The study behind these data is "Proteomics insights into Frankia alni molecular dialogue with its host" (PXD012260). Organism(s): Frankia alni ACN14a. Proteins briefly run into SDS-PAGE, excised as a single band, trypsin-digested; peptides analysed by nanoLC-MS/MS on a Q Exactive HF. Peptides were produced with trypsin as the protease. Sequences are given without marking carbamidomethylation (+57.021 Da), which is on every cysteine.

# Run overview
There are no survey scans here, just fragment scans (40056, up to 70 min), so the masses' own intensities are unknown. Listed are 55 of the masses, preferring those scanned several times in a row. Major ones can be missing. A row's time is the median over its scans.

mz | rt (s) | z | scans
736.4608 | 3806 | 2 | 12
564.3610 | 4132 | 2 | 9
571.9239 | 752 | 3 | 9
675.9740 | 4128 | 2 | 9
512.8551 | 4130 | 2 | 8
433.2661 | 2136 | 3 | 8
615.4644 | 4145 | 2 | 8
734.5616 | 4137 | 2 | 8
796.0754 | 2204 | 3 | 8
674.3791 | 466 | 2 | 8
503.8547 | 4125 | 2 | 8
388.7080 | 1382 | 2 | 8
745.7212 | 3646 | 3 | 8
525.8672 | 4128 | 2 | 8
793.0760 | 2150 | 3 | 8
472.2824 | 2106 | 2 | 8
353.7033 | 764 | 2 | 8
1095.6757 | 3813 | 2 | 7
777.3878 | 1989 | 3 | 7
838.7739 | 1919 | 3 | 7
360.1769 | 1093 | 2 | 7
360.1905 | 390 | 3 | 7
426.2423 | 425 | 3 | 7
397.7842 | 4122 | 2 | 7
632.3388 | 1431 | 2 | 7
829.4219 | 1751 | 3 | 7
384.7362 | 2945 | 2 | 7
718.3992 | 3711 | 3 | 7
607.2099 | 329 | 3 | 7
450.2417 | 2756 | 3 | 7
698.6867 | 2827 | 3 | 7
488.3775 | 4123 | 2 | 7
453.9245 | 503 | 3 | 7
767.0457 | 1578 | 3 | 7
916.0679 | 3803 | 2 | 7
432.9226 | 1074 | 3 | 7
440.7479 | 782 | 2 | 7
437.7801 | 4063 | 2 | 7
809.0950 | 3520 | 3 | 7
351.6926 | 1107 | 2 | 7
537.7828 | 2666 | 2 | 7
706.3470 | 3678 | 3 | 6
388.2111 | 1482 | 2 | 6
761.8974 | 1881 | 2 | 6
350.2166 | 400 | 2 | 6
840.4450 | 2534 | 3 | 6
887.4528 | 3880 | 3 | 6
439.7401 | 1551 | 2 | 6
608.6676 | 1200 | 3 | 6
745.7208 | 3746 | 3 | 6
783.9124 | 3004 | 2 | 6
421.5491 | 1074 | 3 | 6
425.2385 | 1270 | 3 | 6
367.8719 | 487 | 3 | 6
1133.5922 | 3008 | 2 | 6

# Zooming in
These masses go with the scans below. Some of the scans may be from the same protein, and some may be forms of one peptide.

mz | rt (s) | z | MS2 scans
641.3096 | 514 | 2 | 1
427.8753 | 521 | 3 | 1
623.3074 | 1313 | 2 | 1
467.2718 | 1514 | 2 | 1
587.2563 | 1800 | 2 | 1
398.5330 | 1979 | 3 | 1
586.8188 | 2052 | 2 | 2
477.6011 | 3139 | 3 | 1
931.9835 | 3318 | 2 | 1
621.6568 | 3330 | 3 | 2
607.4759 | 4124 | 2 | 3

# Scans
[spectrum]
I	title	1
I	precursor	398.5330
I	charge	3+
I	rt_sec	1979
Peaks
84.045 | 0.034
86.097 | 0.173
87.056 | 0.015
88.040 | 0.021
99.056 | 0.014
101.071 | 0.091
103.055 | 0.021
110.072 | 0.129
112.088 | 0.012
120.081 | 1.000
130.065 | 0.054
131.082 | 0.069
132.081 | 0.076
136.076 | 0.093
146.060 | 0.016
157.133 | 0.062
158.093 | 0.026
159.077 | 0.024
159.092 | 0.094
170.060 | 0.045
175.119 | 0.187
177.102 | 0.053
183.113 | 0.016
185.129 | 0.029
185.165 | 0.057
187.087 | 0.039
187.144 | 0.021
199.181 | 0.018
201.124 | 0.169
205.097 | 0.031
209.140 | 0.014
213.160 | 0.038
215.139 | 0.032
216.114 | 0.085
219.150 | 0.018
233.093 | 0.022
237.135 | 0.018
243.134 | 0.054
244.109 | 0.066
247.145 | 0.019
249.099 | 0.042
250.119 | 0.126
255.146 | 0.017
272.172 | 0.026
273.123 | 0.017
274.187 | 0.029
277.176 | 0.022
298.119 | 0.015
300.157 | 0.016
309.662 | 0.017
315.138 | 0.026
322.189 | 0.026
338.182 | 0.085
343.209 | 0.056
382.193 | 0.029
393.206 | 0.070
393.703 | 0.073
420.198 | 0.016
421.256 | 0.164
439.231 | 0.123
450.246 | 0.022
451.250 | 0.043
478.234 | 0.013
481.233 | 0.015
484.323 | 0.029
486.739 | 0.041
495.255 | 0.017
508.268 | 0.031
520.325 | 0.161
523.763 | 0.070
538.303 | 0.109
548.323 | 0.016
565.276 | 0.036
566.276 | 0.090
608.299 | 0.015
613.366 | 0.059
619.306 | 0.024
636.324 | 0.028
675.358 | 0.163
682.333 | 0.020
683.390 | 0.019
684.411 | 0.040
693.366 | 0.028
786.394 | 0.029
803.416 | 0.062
Peak identities: 175.12 [y1 +R], 338.18 [y2 +Y], 439.23 [y3 +T], 538.30 [y4 +V], 675.36 [y5 +H], 803.42 [y6 +Q], 495.26 [y7++ +W], 523.76 [y8++ +G], 205.10 [b2 +FG], 158.09 [y1-NH3], 786.39 [y6-NH3], 393.21 [y6-H2O++], 393.70 [y6-NH3++], 486.74 [y7-NH3++], 187.09 [b2-H2O], 420.20 [b7-NH3++], 177.10 [a2], 183.11 [internal VT-H2O], 201.12 [internal VT], 209.14 [internal HV-CO], 216.11 [internal GW-CO], 237.14 [internal HV], 244.11 [internal GW], 84.05 [imm. Q-NH3], 101.07 [imm. Q], 110.07 [imm. H], 112.09 [imm. R-NH3], 120.08 [imm. F], 136.08 [imm. Y], 159.09 [imm. W]
Peptide call: FGWQHVTYR (confident)
Source protein: Phosphoserine phosphatase (serB, Q0RS21)

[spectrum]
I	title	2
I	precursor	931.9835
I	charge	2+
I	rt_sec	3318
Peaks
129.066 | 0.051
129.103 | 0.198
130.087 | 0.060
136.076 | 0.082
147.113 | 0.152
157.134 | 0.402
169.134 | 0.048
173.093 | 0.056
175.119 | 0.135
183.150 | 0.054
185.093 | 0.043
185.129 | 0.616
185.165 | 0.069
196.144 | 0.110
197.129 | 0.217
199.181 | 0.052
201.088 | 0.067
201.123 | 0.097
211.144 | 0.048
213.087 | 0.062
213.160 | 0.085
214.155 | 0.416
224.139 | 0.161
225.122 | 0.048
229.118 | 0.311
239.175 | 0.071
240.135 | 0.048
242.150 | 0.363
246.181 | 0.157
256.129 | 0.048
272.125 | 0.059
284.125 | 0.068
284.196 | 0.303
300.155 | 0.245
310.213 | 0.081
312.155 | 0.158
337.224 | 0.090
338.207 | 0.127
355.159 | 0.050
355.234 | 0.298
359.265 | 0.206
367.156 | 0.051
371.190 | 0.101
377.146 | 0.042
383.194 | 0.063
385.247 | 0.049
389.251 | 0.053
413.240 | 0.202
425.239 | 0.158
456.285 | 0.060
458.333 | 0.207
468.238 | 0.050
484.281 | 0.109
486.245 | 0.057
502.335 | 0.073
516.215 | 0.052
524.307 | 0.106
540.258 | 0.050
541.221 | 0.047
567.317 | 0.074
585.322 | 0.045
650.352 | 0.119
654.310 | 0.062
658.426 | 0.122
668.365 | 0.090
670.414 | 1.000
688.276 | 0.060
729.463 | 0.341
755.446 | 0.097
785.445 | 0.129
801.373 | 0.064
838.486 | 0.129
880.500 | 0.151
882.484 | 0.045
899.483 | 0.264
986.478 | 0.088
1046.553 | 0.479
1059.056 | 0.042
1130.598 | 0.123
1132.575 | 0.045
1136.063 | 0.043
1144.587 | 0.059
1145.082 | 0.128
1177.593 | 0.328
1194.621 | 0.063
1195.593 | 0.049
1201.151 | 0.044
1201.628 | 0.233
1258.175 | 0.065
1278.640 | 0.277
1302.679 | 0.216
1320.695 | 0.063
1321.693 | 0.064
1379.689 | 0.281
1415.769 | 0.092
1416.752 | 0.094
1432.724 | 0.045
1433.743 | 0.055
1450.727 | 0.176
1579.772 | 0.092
Peak identities: 147.11 [y1 +K], 246.18 [y2 +V], 359.27 [y3 +L], 458.33 [y4 +V], 670.41 [y6 +PD], 785.45 [y7 +D], 899.48 [y8 +N], 1046.55 [y9 +F], 1177.59 [y10 +M], 1278.64 [y11 +T], 1379.69 [y12 +T], 1450.73 [y13 +A], 1579.77 [y14 +E], 185.13 [b2 +AI], 284.20 [b3 +V], 413.24 [b4 +E], 484.28 [b5 +A], 585.32 [b6 +T], 129.10 [y1-H2O], 130.09 [y1-NH3], 1432.72 [y13-H2O], 567.32 [b6-H2O], 668.37 [b7-H2O], 157.13 [a2], 385.25 [a4], 456.29 [a5], 173.09 [internal AT], 185.09 [internal DP-CO], 185.17 [internal IV-CO], 201.09 [internal EA], 201.12 [internal VE-CO], 213.09 [internal DP], 213.16 [internal IV], 229.12 [internal VE], 300.16 [internal VEA], 312.16 [internal PDV], 377.15 [internal FND], 425.24 [internal PDVL], 524.31 [internal PDVLV]
Peptide call: AIVEATTMFNDPDVLVK (confident)
Source protein: Pyridoxal 5'-phosphate synthase subunit PdxS (pdx1, Q0RNV1)

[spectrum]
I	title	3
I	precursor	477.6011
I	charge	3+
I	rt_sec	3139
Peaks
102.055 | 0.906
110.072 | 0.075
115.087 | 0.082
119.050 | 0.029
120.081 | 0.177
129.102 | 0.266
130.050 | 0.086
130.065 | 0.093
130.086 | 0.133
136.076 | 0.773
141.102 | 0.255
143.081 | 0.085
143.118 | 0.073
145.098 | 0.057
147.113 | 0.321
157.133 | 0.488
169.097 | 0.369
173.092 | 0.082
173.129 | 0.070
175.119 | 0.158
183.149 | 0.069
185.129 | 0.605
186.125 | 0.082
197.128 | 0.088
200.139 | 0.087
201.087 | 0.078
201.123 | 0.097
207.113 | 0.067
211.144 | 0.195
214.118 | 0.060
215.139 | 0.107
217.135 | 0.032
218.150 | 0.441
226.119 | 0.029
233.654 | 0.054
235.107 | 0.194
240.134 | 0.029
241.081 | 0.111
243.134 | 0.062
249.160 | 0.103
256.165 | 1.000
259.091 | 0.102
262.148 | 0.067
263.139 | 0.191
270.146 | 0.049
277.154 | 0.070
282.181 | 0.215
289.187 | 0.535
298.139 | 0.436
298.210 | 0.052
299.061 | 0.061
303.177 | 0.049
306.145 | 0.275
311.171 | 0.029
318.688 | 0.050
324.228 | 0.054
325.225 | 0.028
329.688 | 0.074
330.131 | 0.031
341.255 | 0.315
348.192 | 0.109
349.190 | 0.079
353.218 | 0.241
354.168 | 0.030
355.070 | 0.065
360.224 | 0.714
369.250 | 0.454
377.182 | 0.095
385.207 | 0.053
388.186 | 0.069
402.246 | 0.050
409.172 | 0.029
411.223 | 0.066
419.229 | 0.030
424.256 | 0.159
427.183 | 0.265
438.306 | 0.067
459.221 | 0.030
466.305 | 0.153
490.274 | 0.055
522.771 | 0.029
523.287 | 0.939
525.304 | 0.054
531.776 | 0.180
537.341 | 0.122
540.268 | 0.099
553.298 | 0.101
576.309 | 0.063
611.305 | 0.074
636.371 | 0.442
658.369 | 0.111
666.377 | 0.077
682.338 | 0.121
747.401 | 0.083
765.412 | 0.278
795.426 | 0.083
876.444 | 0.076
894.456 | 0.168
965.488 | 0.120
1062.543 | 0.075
Peak identities: 147.11 [y1 +K], 218.15 [y2 +A], 289.19 [y3 +A], 145.10 [y3++], 360.22 [y4 +A], 523.29 [y5 +Y], 262.15 [y5++], 636.37 [y6 +L], 318.69 [y6++], 765.41 [y7 +E], 894.46 [y8 +E], 965.49 [y9 +A], 1062.54 [y10 +P], 531.78 [y10++], 185.13 [b2 +LA], 256.17 [b3 +A], 369.25 [b4 +L], 466.31 [b5 +P], 537.34 [b6 +A], 666.38 [b7 +E], 795.43 [b8 +E], 129.10 [y1-H2O], 130.09 [y1-NH3], 200.14 [y2-H2O], 201.12 [y2-NH3], 747.40 [y7-H2O], 876.44 [y8-H2O], 522.77 [y10-H2O++], 157.13 [a2], 341.26 [a4], 438.31 [a5], 115.09 [internal AA-CO], 141.10 [internal PA-CO], 143.08 [internal AA], 169.10 [internal PA], 173.09 [internal AE-CO], 183.15 [internal LP-CO], 201.09 [internal AE], 207.11 [internal YA-CO], 211.14 [internal LP], 214.12 [internal AAA], 215.14 [internal EL-CO], 235.11 [internal YA], 241.08 [internal EE-H2O], 243.13 [internal EL], 249.16 [internal LY-CO], 259.09 [internal EE], 277.15 [internal LY], 282.18 [internal ALP], 298.14 [internal PAE], 306.15 [internal YAA], 330.13 [internal AEE], 348.19 [internal LYA], 353.22 [internal AALP], 377.18 [internal YAAA], 411.22 [internal LPAE], 419.23 [internal LYAA], 427.18 [internal PAEE], 540.27 [internal PAEEL], 102.06 [imm. E], 136.08 [imm. Y]
Peptide call: LAALPAEELYAAAK (confident)
Source protein: Pyridoxal 5'-phosphate synthase subunit PdxS (pdx1, Q0RNV1)

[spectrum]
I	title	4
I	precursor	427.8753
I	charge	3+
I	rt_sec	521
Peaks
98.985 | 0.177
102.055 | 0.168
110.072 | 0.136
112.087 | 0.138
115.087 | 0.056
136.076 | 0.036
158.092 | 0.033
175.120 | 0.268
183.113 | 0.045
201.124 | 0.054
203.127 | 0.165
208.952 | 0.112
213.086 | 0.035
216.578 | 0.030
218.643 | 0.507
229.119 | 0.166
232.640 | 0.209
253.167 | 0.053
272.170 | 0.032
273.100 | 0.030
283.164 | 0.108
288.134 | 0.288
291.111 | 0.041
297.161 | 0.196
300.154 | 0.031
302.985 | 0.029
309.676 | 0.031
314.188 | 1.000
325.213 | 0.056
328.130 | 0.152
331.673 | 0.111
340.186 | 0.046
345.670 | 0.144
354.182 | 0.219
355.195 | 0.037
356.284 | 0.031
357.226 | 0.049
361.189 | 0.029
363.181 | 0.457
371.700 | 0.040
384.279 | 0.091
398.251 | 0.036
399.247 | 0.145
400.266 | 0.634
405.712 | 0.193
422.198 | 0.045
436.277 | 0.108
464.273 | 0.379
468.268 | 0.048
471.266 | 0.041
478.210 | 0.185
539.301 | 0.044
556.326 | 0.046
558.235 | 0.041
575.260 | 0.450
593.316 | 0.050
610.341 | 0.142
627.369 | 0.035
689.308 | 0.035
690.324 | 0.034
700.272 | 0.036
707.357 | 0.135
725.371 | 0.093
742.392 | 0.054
Peak identities: 175.12 [y1 +R], 363.18 [y3 +GM], 478.21 [y4 +D], 575.26 [y5 +P], 288.13 [y5++], 689.31 [y6 +N], 464.27 [b4], 232.64 [b4++], 593.32 [b5 +E], 297.16 [b5++], 707.36 [b6 +N], 354.18 [b6++], 158.09 [y1-NH3], 558.24 [y5-NH3], 253.17 [b2-NH3], 345.67 [b6-NH3++], 436.28 [a4], 422.20 [precursor-NH3+++], 102.06 [imm. E], 110.07 [imm. H], 112.09 [imm. R-NH3]
Peptide call: LRGHENPDGMR (confident)
Source protein: Phosphoserine phosphatase (serB, Q0RS21)

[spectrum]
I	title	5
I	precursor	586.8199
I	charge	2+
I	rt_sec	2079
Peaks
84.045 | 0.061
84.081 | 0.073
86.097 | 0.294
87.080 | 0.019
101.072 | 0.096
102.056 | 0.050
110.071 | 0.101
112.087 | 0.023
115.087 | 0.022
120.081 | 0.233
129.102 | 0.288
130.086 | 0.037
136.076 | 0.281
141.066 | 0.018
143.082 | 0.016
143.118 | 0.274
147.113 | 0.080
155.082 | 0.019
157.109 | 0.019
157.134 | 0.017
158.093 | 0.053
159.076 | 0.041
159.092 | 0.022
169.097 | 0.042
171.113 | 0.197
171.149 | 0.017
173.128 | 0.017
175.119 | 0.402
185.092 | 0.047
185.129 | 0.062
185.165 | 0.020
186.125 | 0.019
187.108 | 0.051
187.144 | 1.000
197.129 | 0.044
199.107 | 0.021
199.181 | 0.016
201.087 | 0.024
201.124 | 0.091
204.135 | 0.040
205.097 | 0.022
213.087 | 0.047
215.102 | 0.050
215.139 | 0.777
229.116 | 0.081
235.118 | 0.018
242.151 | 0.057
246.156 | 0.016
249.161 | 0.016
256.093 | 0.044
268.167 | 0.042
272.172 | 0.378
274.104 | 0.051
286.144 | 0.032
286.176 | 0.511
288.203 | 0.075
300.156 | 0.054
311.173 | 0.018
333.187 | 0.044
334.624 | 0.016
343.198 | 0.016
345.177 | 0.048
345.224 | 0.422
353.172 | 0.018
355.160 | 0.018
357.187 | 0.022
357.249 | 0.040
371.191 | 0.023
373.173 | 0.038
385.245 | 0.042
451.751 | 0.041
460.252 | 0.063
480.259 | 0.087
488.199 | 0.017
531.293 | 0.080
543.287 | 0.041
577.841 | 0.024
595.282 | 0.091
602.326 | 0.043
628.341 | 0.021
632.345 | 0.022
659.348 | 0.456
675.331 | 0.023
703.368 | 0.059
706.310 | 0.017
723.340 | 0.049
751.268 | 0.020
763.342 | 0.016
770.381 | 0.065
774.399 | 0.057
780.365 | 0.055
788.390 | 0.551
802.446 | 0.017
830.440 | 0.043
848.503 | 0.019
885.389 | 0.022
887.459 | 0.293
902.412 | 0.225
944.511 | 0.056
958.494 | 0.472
Peak identities: 175.12 [y1 +R], 288.20 [y2 +I], 345.22 [y3 +G], 460.25 [y4 +D], 531.29 [y5 +A], 602.33 [y6 +A], 659.35 [y7 +G], 788.39 [y8 +E], 887.46 [y9 +V], 958.49 [y10 +A], 215.14 [b2 +TL], 286.18 [b3 +A], 385.25 [b4 +V], 157.11 [y1-H2O], 158.09 [y1-NH3], 770.38 [y8-H2O], 197.13 [b2-H2O], 268.17 [b3-H2O], 187.14 [a2], 357.25 [a4], 115.09 [internal AA-CO], 143.08 [internal AA], 143.12 [internal AV-CO], 157.13 [internal LA-CO], 171.11 [internal AV], 185.13 [internal LA], 201.12 [internal VE-CO], 229.12 [internal VE], 300.16 [internal AVE], 84.05 [imm. E-H2O], 86.10 [imm. L/I], 102.06 [imm. E], 112.09 [imm. R-NH3]
Peptide call: TLAVEGAADGIR (confident)
Source protein: Short chain dehydrogenase (FRAAL3426, Q0RK88)

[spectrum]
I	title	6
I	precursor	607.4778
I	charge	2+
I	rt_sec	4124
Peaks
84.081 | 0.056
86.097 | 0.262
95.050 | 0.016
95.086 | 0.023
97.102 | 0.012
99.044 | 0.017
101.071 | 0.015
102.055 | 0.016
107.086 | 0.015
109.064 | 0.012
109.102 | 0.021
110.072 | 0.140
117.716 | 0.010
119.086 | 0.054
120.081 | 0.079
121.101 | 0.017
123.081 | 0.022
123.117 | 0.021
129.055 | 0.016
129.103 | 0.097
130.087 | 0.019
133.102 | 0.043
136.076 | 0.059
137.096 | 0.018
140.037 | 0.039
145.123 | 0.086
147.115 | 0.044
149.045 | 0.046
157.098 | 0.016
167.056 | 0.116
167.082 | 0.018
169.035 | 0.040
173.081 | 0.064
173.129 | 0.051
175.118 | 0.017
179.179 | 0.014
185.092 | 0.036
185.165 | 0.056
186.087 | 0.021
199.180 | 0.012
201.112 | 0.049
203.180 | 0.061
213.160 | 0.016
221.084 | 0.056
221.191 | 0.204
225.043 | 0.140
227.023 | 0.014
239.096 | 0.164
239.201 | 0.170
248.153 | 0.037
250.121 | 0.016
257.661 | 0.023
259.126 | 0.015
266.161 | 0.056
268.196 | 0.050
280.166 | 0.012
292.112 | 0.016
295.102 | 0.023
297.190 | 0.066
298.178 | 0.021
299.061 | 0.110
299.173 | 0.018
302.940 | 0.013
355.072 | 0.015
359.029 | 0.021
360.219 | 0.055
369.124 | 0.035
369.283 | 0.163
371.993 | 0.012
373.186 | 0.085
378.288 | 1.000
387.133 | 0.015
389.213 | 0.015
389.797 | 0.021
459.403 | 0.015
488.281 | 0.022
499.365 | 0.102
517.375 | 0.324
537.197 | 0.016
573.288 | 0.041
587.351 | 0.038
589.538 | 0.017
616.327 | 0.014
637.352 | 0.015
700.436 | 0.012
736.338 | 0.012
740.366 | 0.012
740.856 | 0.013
Peak identities: none
Peptide call: unidentified

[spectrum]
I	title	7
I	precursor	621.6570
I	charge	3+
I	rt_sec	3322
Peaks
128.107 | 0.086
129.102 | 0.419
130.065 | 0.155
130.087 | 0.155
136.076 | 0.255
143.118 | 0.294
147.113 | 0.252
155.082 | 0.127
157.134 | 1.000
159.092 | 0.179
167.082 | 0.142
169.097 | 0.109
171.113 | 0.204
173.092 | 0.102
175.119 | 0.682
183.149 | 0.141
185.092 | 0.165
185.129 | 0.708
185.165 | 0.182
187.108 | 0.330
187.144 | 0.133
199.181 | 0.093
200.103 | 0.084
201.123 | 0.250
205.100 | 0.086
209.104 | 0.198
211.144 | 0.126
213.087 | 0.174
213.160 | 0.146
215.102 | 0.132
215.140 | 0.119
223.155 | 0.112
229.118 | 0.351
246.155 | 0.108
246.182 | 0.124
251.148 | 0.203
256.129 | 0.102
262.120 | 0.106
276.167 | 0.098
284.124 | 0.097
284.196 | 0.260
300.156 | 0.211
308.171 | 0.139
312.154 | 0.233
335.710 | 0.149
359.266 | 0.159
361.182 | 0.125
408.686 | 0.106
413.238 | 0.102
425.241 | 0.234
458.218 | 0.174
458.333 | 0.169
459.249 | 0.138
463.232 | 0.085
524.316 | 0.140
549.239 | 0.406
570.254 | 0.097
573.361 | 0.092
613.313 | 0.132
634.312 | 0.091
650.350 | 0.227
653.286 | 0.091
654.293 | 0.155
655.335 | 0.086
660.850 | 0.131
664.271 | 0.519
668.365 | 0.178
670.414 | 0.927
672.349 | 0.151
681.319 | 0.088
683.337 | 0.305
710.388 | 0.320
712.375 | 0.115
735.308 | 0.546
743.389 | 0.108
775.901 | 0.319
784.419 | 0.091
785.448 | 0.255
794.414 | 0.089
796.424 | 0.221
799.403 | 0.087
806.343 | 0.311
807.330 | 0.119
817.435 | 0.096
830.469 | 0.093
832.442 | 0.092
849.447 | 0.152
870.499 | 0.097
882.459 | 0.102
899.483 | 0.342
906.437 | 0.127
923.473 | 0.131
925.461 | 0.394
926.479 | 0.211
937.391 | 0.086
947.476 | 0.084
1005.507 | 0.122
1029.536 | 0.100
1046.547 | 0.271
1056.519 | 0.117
Same neutral mass as scan 2, in a different charge state and at about the same time. Recurring here: scan 2's y1, y2, y3, y4, y6, y7, y8 and y9.
Peak identities: 147.11 [y1 +K], 246.18 [y2 +V], 359.27 [y3 +L], 458.33 [y4 +V], 573.36 [y5 +D], 670.41 [y6 +P], 335.71 [y6++], 785.45 [y7 +D], 899.48 [y8 +N], 1046.55 [y9 +F], 185.13 [b2 +AI], 284.20 [b3 +V], 413.24 [b4 +E], 129.10 [y1-H2O], 130.09 [y1-NH3], 882.46 [y8-NH3], 1029.54 [y9-NH3], 668.37 [b7-H2O], 799.40 [b8-H2O], 157.13 [a2], 300.16 [internal VEA], 312.15 [internal PDV], 425.24 [internal PDVL]
Peptide call: AIVEATTMFNDPDVLVK (confident)
Source protein: Pyridoxal 5'-phosphate synthase subunit PdxS (pdx1, Q0RNV1)

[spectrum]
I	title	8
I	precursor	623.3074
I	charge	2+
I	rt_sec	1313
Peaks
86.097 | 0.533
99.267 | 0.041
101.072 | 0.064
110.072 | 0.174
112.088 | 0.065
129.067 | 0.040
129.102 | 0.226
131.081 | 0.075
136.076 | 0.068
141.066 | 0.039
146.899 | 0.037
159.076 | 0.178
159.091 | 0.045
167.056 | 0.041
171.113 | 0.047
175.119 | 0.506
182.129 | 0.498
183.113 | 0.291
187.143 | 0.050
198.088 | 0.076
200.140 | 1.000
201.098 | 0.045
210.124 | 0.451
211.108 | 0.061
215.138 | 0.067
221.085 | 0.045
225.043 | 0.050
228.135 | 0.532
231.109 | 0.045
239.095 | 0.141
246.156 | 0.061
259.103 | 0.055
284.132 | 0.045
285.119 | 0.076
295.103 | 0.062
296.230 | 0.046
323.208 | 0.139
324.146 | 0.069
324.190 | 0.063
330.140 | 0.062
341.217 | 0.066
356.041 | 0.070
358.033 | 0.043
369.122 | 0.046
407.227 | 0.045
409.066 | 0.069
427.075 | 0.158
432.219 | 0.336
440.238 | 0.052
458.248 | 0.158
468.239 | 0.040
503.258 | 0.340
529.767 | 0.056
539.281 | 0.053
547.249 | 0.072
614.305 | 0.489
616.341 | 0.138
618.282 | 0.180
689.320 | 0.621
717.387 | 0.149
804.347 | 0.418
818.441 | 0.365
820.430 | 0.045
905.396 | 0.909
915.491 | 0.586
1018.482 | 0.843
Peak identities: 175.12 [y1 +R], 432.22 [y3 +QE], 547.25 [y4 +D], 618.28 [y5 +A], 689.32 [y6 +A], 804.35 [y7 +D], 905.40 [y8 +T], 1018.48 [y9 +I], 228.14 [b2 +QV], 341.22 [b3 +I], 210.12 [b2-H2O], 211.11 [b2-NH3], 323.21 [b3-H2O], 324.19 [b3-NH3], 539.28 [b5-H2O], 101.07 [a1], 200.14 [a2], 614.31 [precursor-H2O++], 187.14 [internal IT-CO], 215.14 [internal IT], 86.10 [imm. L/I], 112.09 [imm. R-NH3]
Peptide call: QVITDAADQER (confident)
Source protein: Uncharacterized protein (FRAAL0547, Q0RT79)
Probable second peptide in the scan: ASGNPTTLGEAAR, 2+, precursor 622.81. Ions: 159.08 [b2], 246.16 [y2], 330.14 [b4], 503.26 [y5], 616.34 [y6], 717.39 [y7], 818.44 [y8], 915.49 [y9]

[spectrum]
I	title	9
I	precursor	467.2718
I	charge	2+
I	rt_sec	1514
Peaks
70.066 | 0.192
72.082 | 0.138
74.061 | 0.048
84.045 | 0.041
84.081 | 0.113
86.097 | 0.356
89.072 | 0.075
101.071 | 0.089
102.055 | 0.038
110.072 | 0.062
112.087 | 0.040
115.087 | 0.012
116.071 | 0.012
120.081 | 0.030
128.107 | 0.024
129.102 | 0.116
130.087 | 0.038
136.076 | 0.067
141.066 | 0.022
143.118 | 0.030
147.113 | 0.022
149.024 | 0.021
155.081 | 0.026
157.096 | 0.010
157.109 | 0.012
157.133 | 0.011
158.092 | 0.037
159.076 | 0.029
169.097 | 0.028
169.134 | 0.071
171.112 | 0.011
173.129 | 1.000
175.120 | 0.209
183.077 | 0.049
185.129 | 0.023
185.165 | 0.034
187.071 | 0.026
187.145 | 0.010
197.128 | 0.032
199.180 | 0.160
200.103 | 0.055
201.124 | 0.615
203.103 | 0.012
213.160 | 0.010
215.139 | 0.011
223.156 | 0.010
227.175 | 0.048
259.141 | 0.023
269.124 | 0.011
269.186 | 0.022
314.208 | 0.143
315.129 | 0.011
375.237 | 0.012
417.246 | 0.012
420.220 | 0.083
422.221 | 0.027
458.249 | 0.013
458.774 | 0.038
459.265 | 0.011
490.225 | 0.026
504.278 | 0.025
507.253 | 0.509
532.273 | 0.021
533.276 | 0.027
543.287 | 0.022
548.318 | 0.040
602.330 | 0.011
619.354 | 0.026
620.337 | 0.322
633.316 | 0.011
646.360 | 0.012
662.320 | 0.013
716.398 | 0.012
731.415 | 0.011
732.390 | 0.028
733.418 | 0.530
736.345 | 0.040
Peak identities: 175.12 [y1 +R], 420.22 [y4 +GST], 507.25 [y5 +S], 620.34 [y6 +I], 733.42 [y7 +L], 201.12 [b2 +TV], 314.21 [b3 +L], 157.11 [y1-H2O], 158.09 [y1-NH3], 259.14 [y2-NH3], 490.23 [y5-NH3], 602.33 [y6-H2O], 716.40 [y7-NH3], 74.06 [a1], 173.13 [a2], 185.17 [internal VL-CO], 199.18 [internal LI-CO], 213.16 [internal VL], 227.18 [internal LI], 72.08 [imm. V], 86.10 [imm. L/I], 112.09 [imm. R-NH3]
Peptide call: TVLISGSTR (confident)
Source protein: Short chain dehydrogenase (FRAAL3426, Q0RK88)

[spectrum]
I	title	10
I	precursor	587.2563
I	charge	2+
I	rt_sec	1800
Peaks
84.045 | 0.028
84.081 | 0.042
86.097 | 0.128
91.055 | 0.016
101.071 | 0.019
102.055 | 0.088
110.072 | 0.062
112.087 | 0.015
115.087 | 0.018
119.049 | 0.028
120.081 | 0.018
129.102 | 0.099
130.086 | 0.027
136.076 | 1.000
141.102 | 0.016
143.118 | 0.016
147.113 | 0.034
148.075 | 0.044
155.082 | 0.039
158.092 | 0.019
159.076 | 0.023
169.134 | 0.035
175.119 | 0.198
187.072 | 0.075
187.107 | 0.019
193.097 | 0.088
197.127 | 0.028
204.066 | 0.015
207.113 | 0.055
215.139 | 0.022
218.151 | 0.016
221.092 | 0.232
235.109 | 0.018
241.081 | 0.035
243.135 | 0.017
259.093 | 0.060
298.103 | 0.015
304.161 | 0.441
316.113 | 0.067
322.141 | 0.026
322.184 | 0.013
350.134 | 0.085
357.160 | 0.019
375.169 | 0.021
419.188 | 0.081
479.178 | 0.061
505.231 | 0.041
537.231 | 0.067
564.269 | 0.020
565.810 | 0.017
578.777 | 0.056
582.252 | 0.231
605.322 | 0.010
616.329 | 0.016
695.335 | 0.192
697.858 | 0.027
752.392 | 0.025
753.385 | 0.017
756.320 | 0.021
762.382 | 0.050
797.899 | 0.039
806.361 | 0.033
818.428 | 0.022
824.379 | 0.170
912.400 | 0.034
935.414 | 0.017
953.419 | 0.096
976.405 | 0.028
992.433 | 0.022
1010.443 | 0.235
Peak identities: 175.12 [y1 +R], 304.16 [y2 +E], 419.19 [y3 +D], 582.25 [y4 +Y], 695.34 [y5 +I], 824.38 [y6 +E], 953.42 [y7 +E], 1010.44 [y8 +G], 221.09 [b2 +YG], 350.13 [b3 +E], 479.18 [b4 +E], 158.09 [y1-NH3], 806.36 [y6-H2O], 935.41 [y7-H2O], 992.43 [y8-H2O], 193.10 [a2], 322.14 [a3], 159.08 [internal GE-CO], 187.07 [internal GE], 215.14 [internal EI-CO], 241.08 [internal EE-H2O], 243.14 [internal EI], 259.09 [internal EE], 298.10 [internal GEE-H2O], 316.11 [internal GEE], 84.05 [imm. E-H2O], 86.10 [imm. L/I], 102.06 [imm. E], 112.09 [imm. R-NH3], 136.08 [imm. Y]
Peptide call: YGEEIYDER (confident)
Source protein: Phosphoserine phosphatase (serB, Q0RS21)

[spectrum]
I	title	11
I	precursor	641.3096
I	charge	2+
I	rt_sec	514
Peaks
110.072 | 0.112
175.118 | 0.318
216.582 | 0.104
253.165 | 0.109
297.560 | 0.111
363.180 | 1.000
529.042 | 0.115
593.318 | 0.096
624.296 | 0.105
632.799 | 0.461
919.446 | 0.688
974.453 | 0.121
Same neutral mass as scan 4, at another charge and at about the same time. The peaks in common include scan 4's b5, y1 and y3.
Peak identities: 175.12 [y1 +R], 363.18 [y3 +GM], 593.32 [b5], 919.45 [b8 +NPD], 253.17 [b2-NH3], 632.80 [precursor-NH3++], 110.07 [imm. H]
Peptide call: LRGHENPDGMR (probable)
Source protein: Phosphoserine phosphatase (serB, Q0RS21)

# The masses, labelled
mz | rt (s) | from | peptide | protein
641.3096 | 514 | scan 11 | LRGHENPDGMR | serB
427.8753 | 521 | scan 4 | LRGHENPDGMR | serB
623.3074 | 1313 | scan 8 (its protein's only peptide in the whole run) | QVITDAADQER | Uncharacterized protein (Q0RT79) (rests on one peptide)
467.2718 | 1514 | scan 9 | TVLISGSTR | Short chain dehydrogenase (Q0RK88)
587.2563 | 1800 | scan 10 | YGEEIYDER | serB
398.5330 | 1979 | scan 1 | FGWQHVTYR | serB
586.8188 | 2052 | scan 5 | TLAVEGAADGIR | Short chain dehydrogenase (Q0RK88)
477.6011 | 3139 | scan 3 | LAALPAEELYAAAK | pdx1
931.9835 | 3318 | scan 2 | AIVEATTMFNDPDVLVK | pdx1
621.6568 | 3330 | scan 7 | AIVEATTMFNDPDVLVK | pdx1
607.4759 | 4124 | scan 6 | unlabelled | -

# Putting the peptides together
- Scans 1, 4, 10 and 11: 3 peptides of Phosphoserine phosphatase (serB, Q0RS21). These scans cover residues 54-73 and 94-102 of its 271 residues.
- Scans 2, 3 and 7: 2 peptides of Pyridoxal 5'-phosphate synthase subunit PdxS (pdx1, Q0RNV1). These scans cover residues 190-203 and 266-282 of its 310 residues.
- Scans 5 and 9: 2 peptides of Short chain dehydrogenase (FRAAL3426, Q0RK88). These scans cover residues 9-17 and 175-186 of its 257 residues.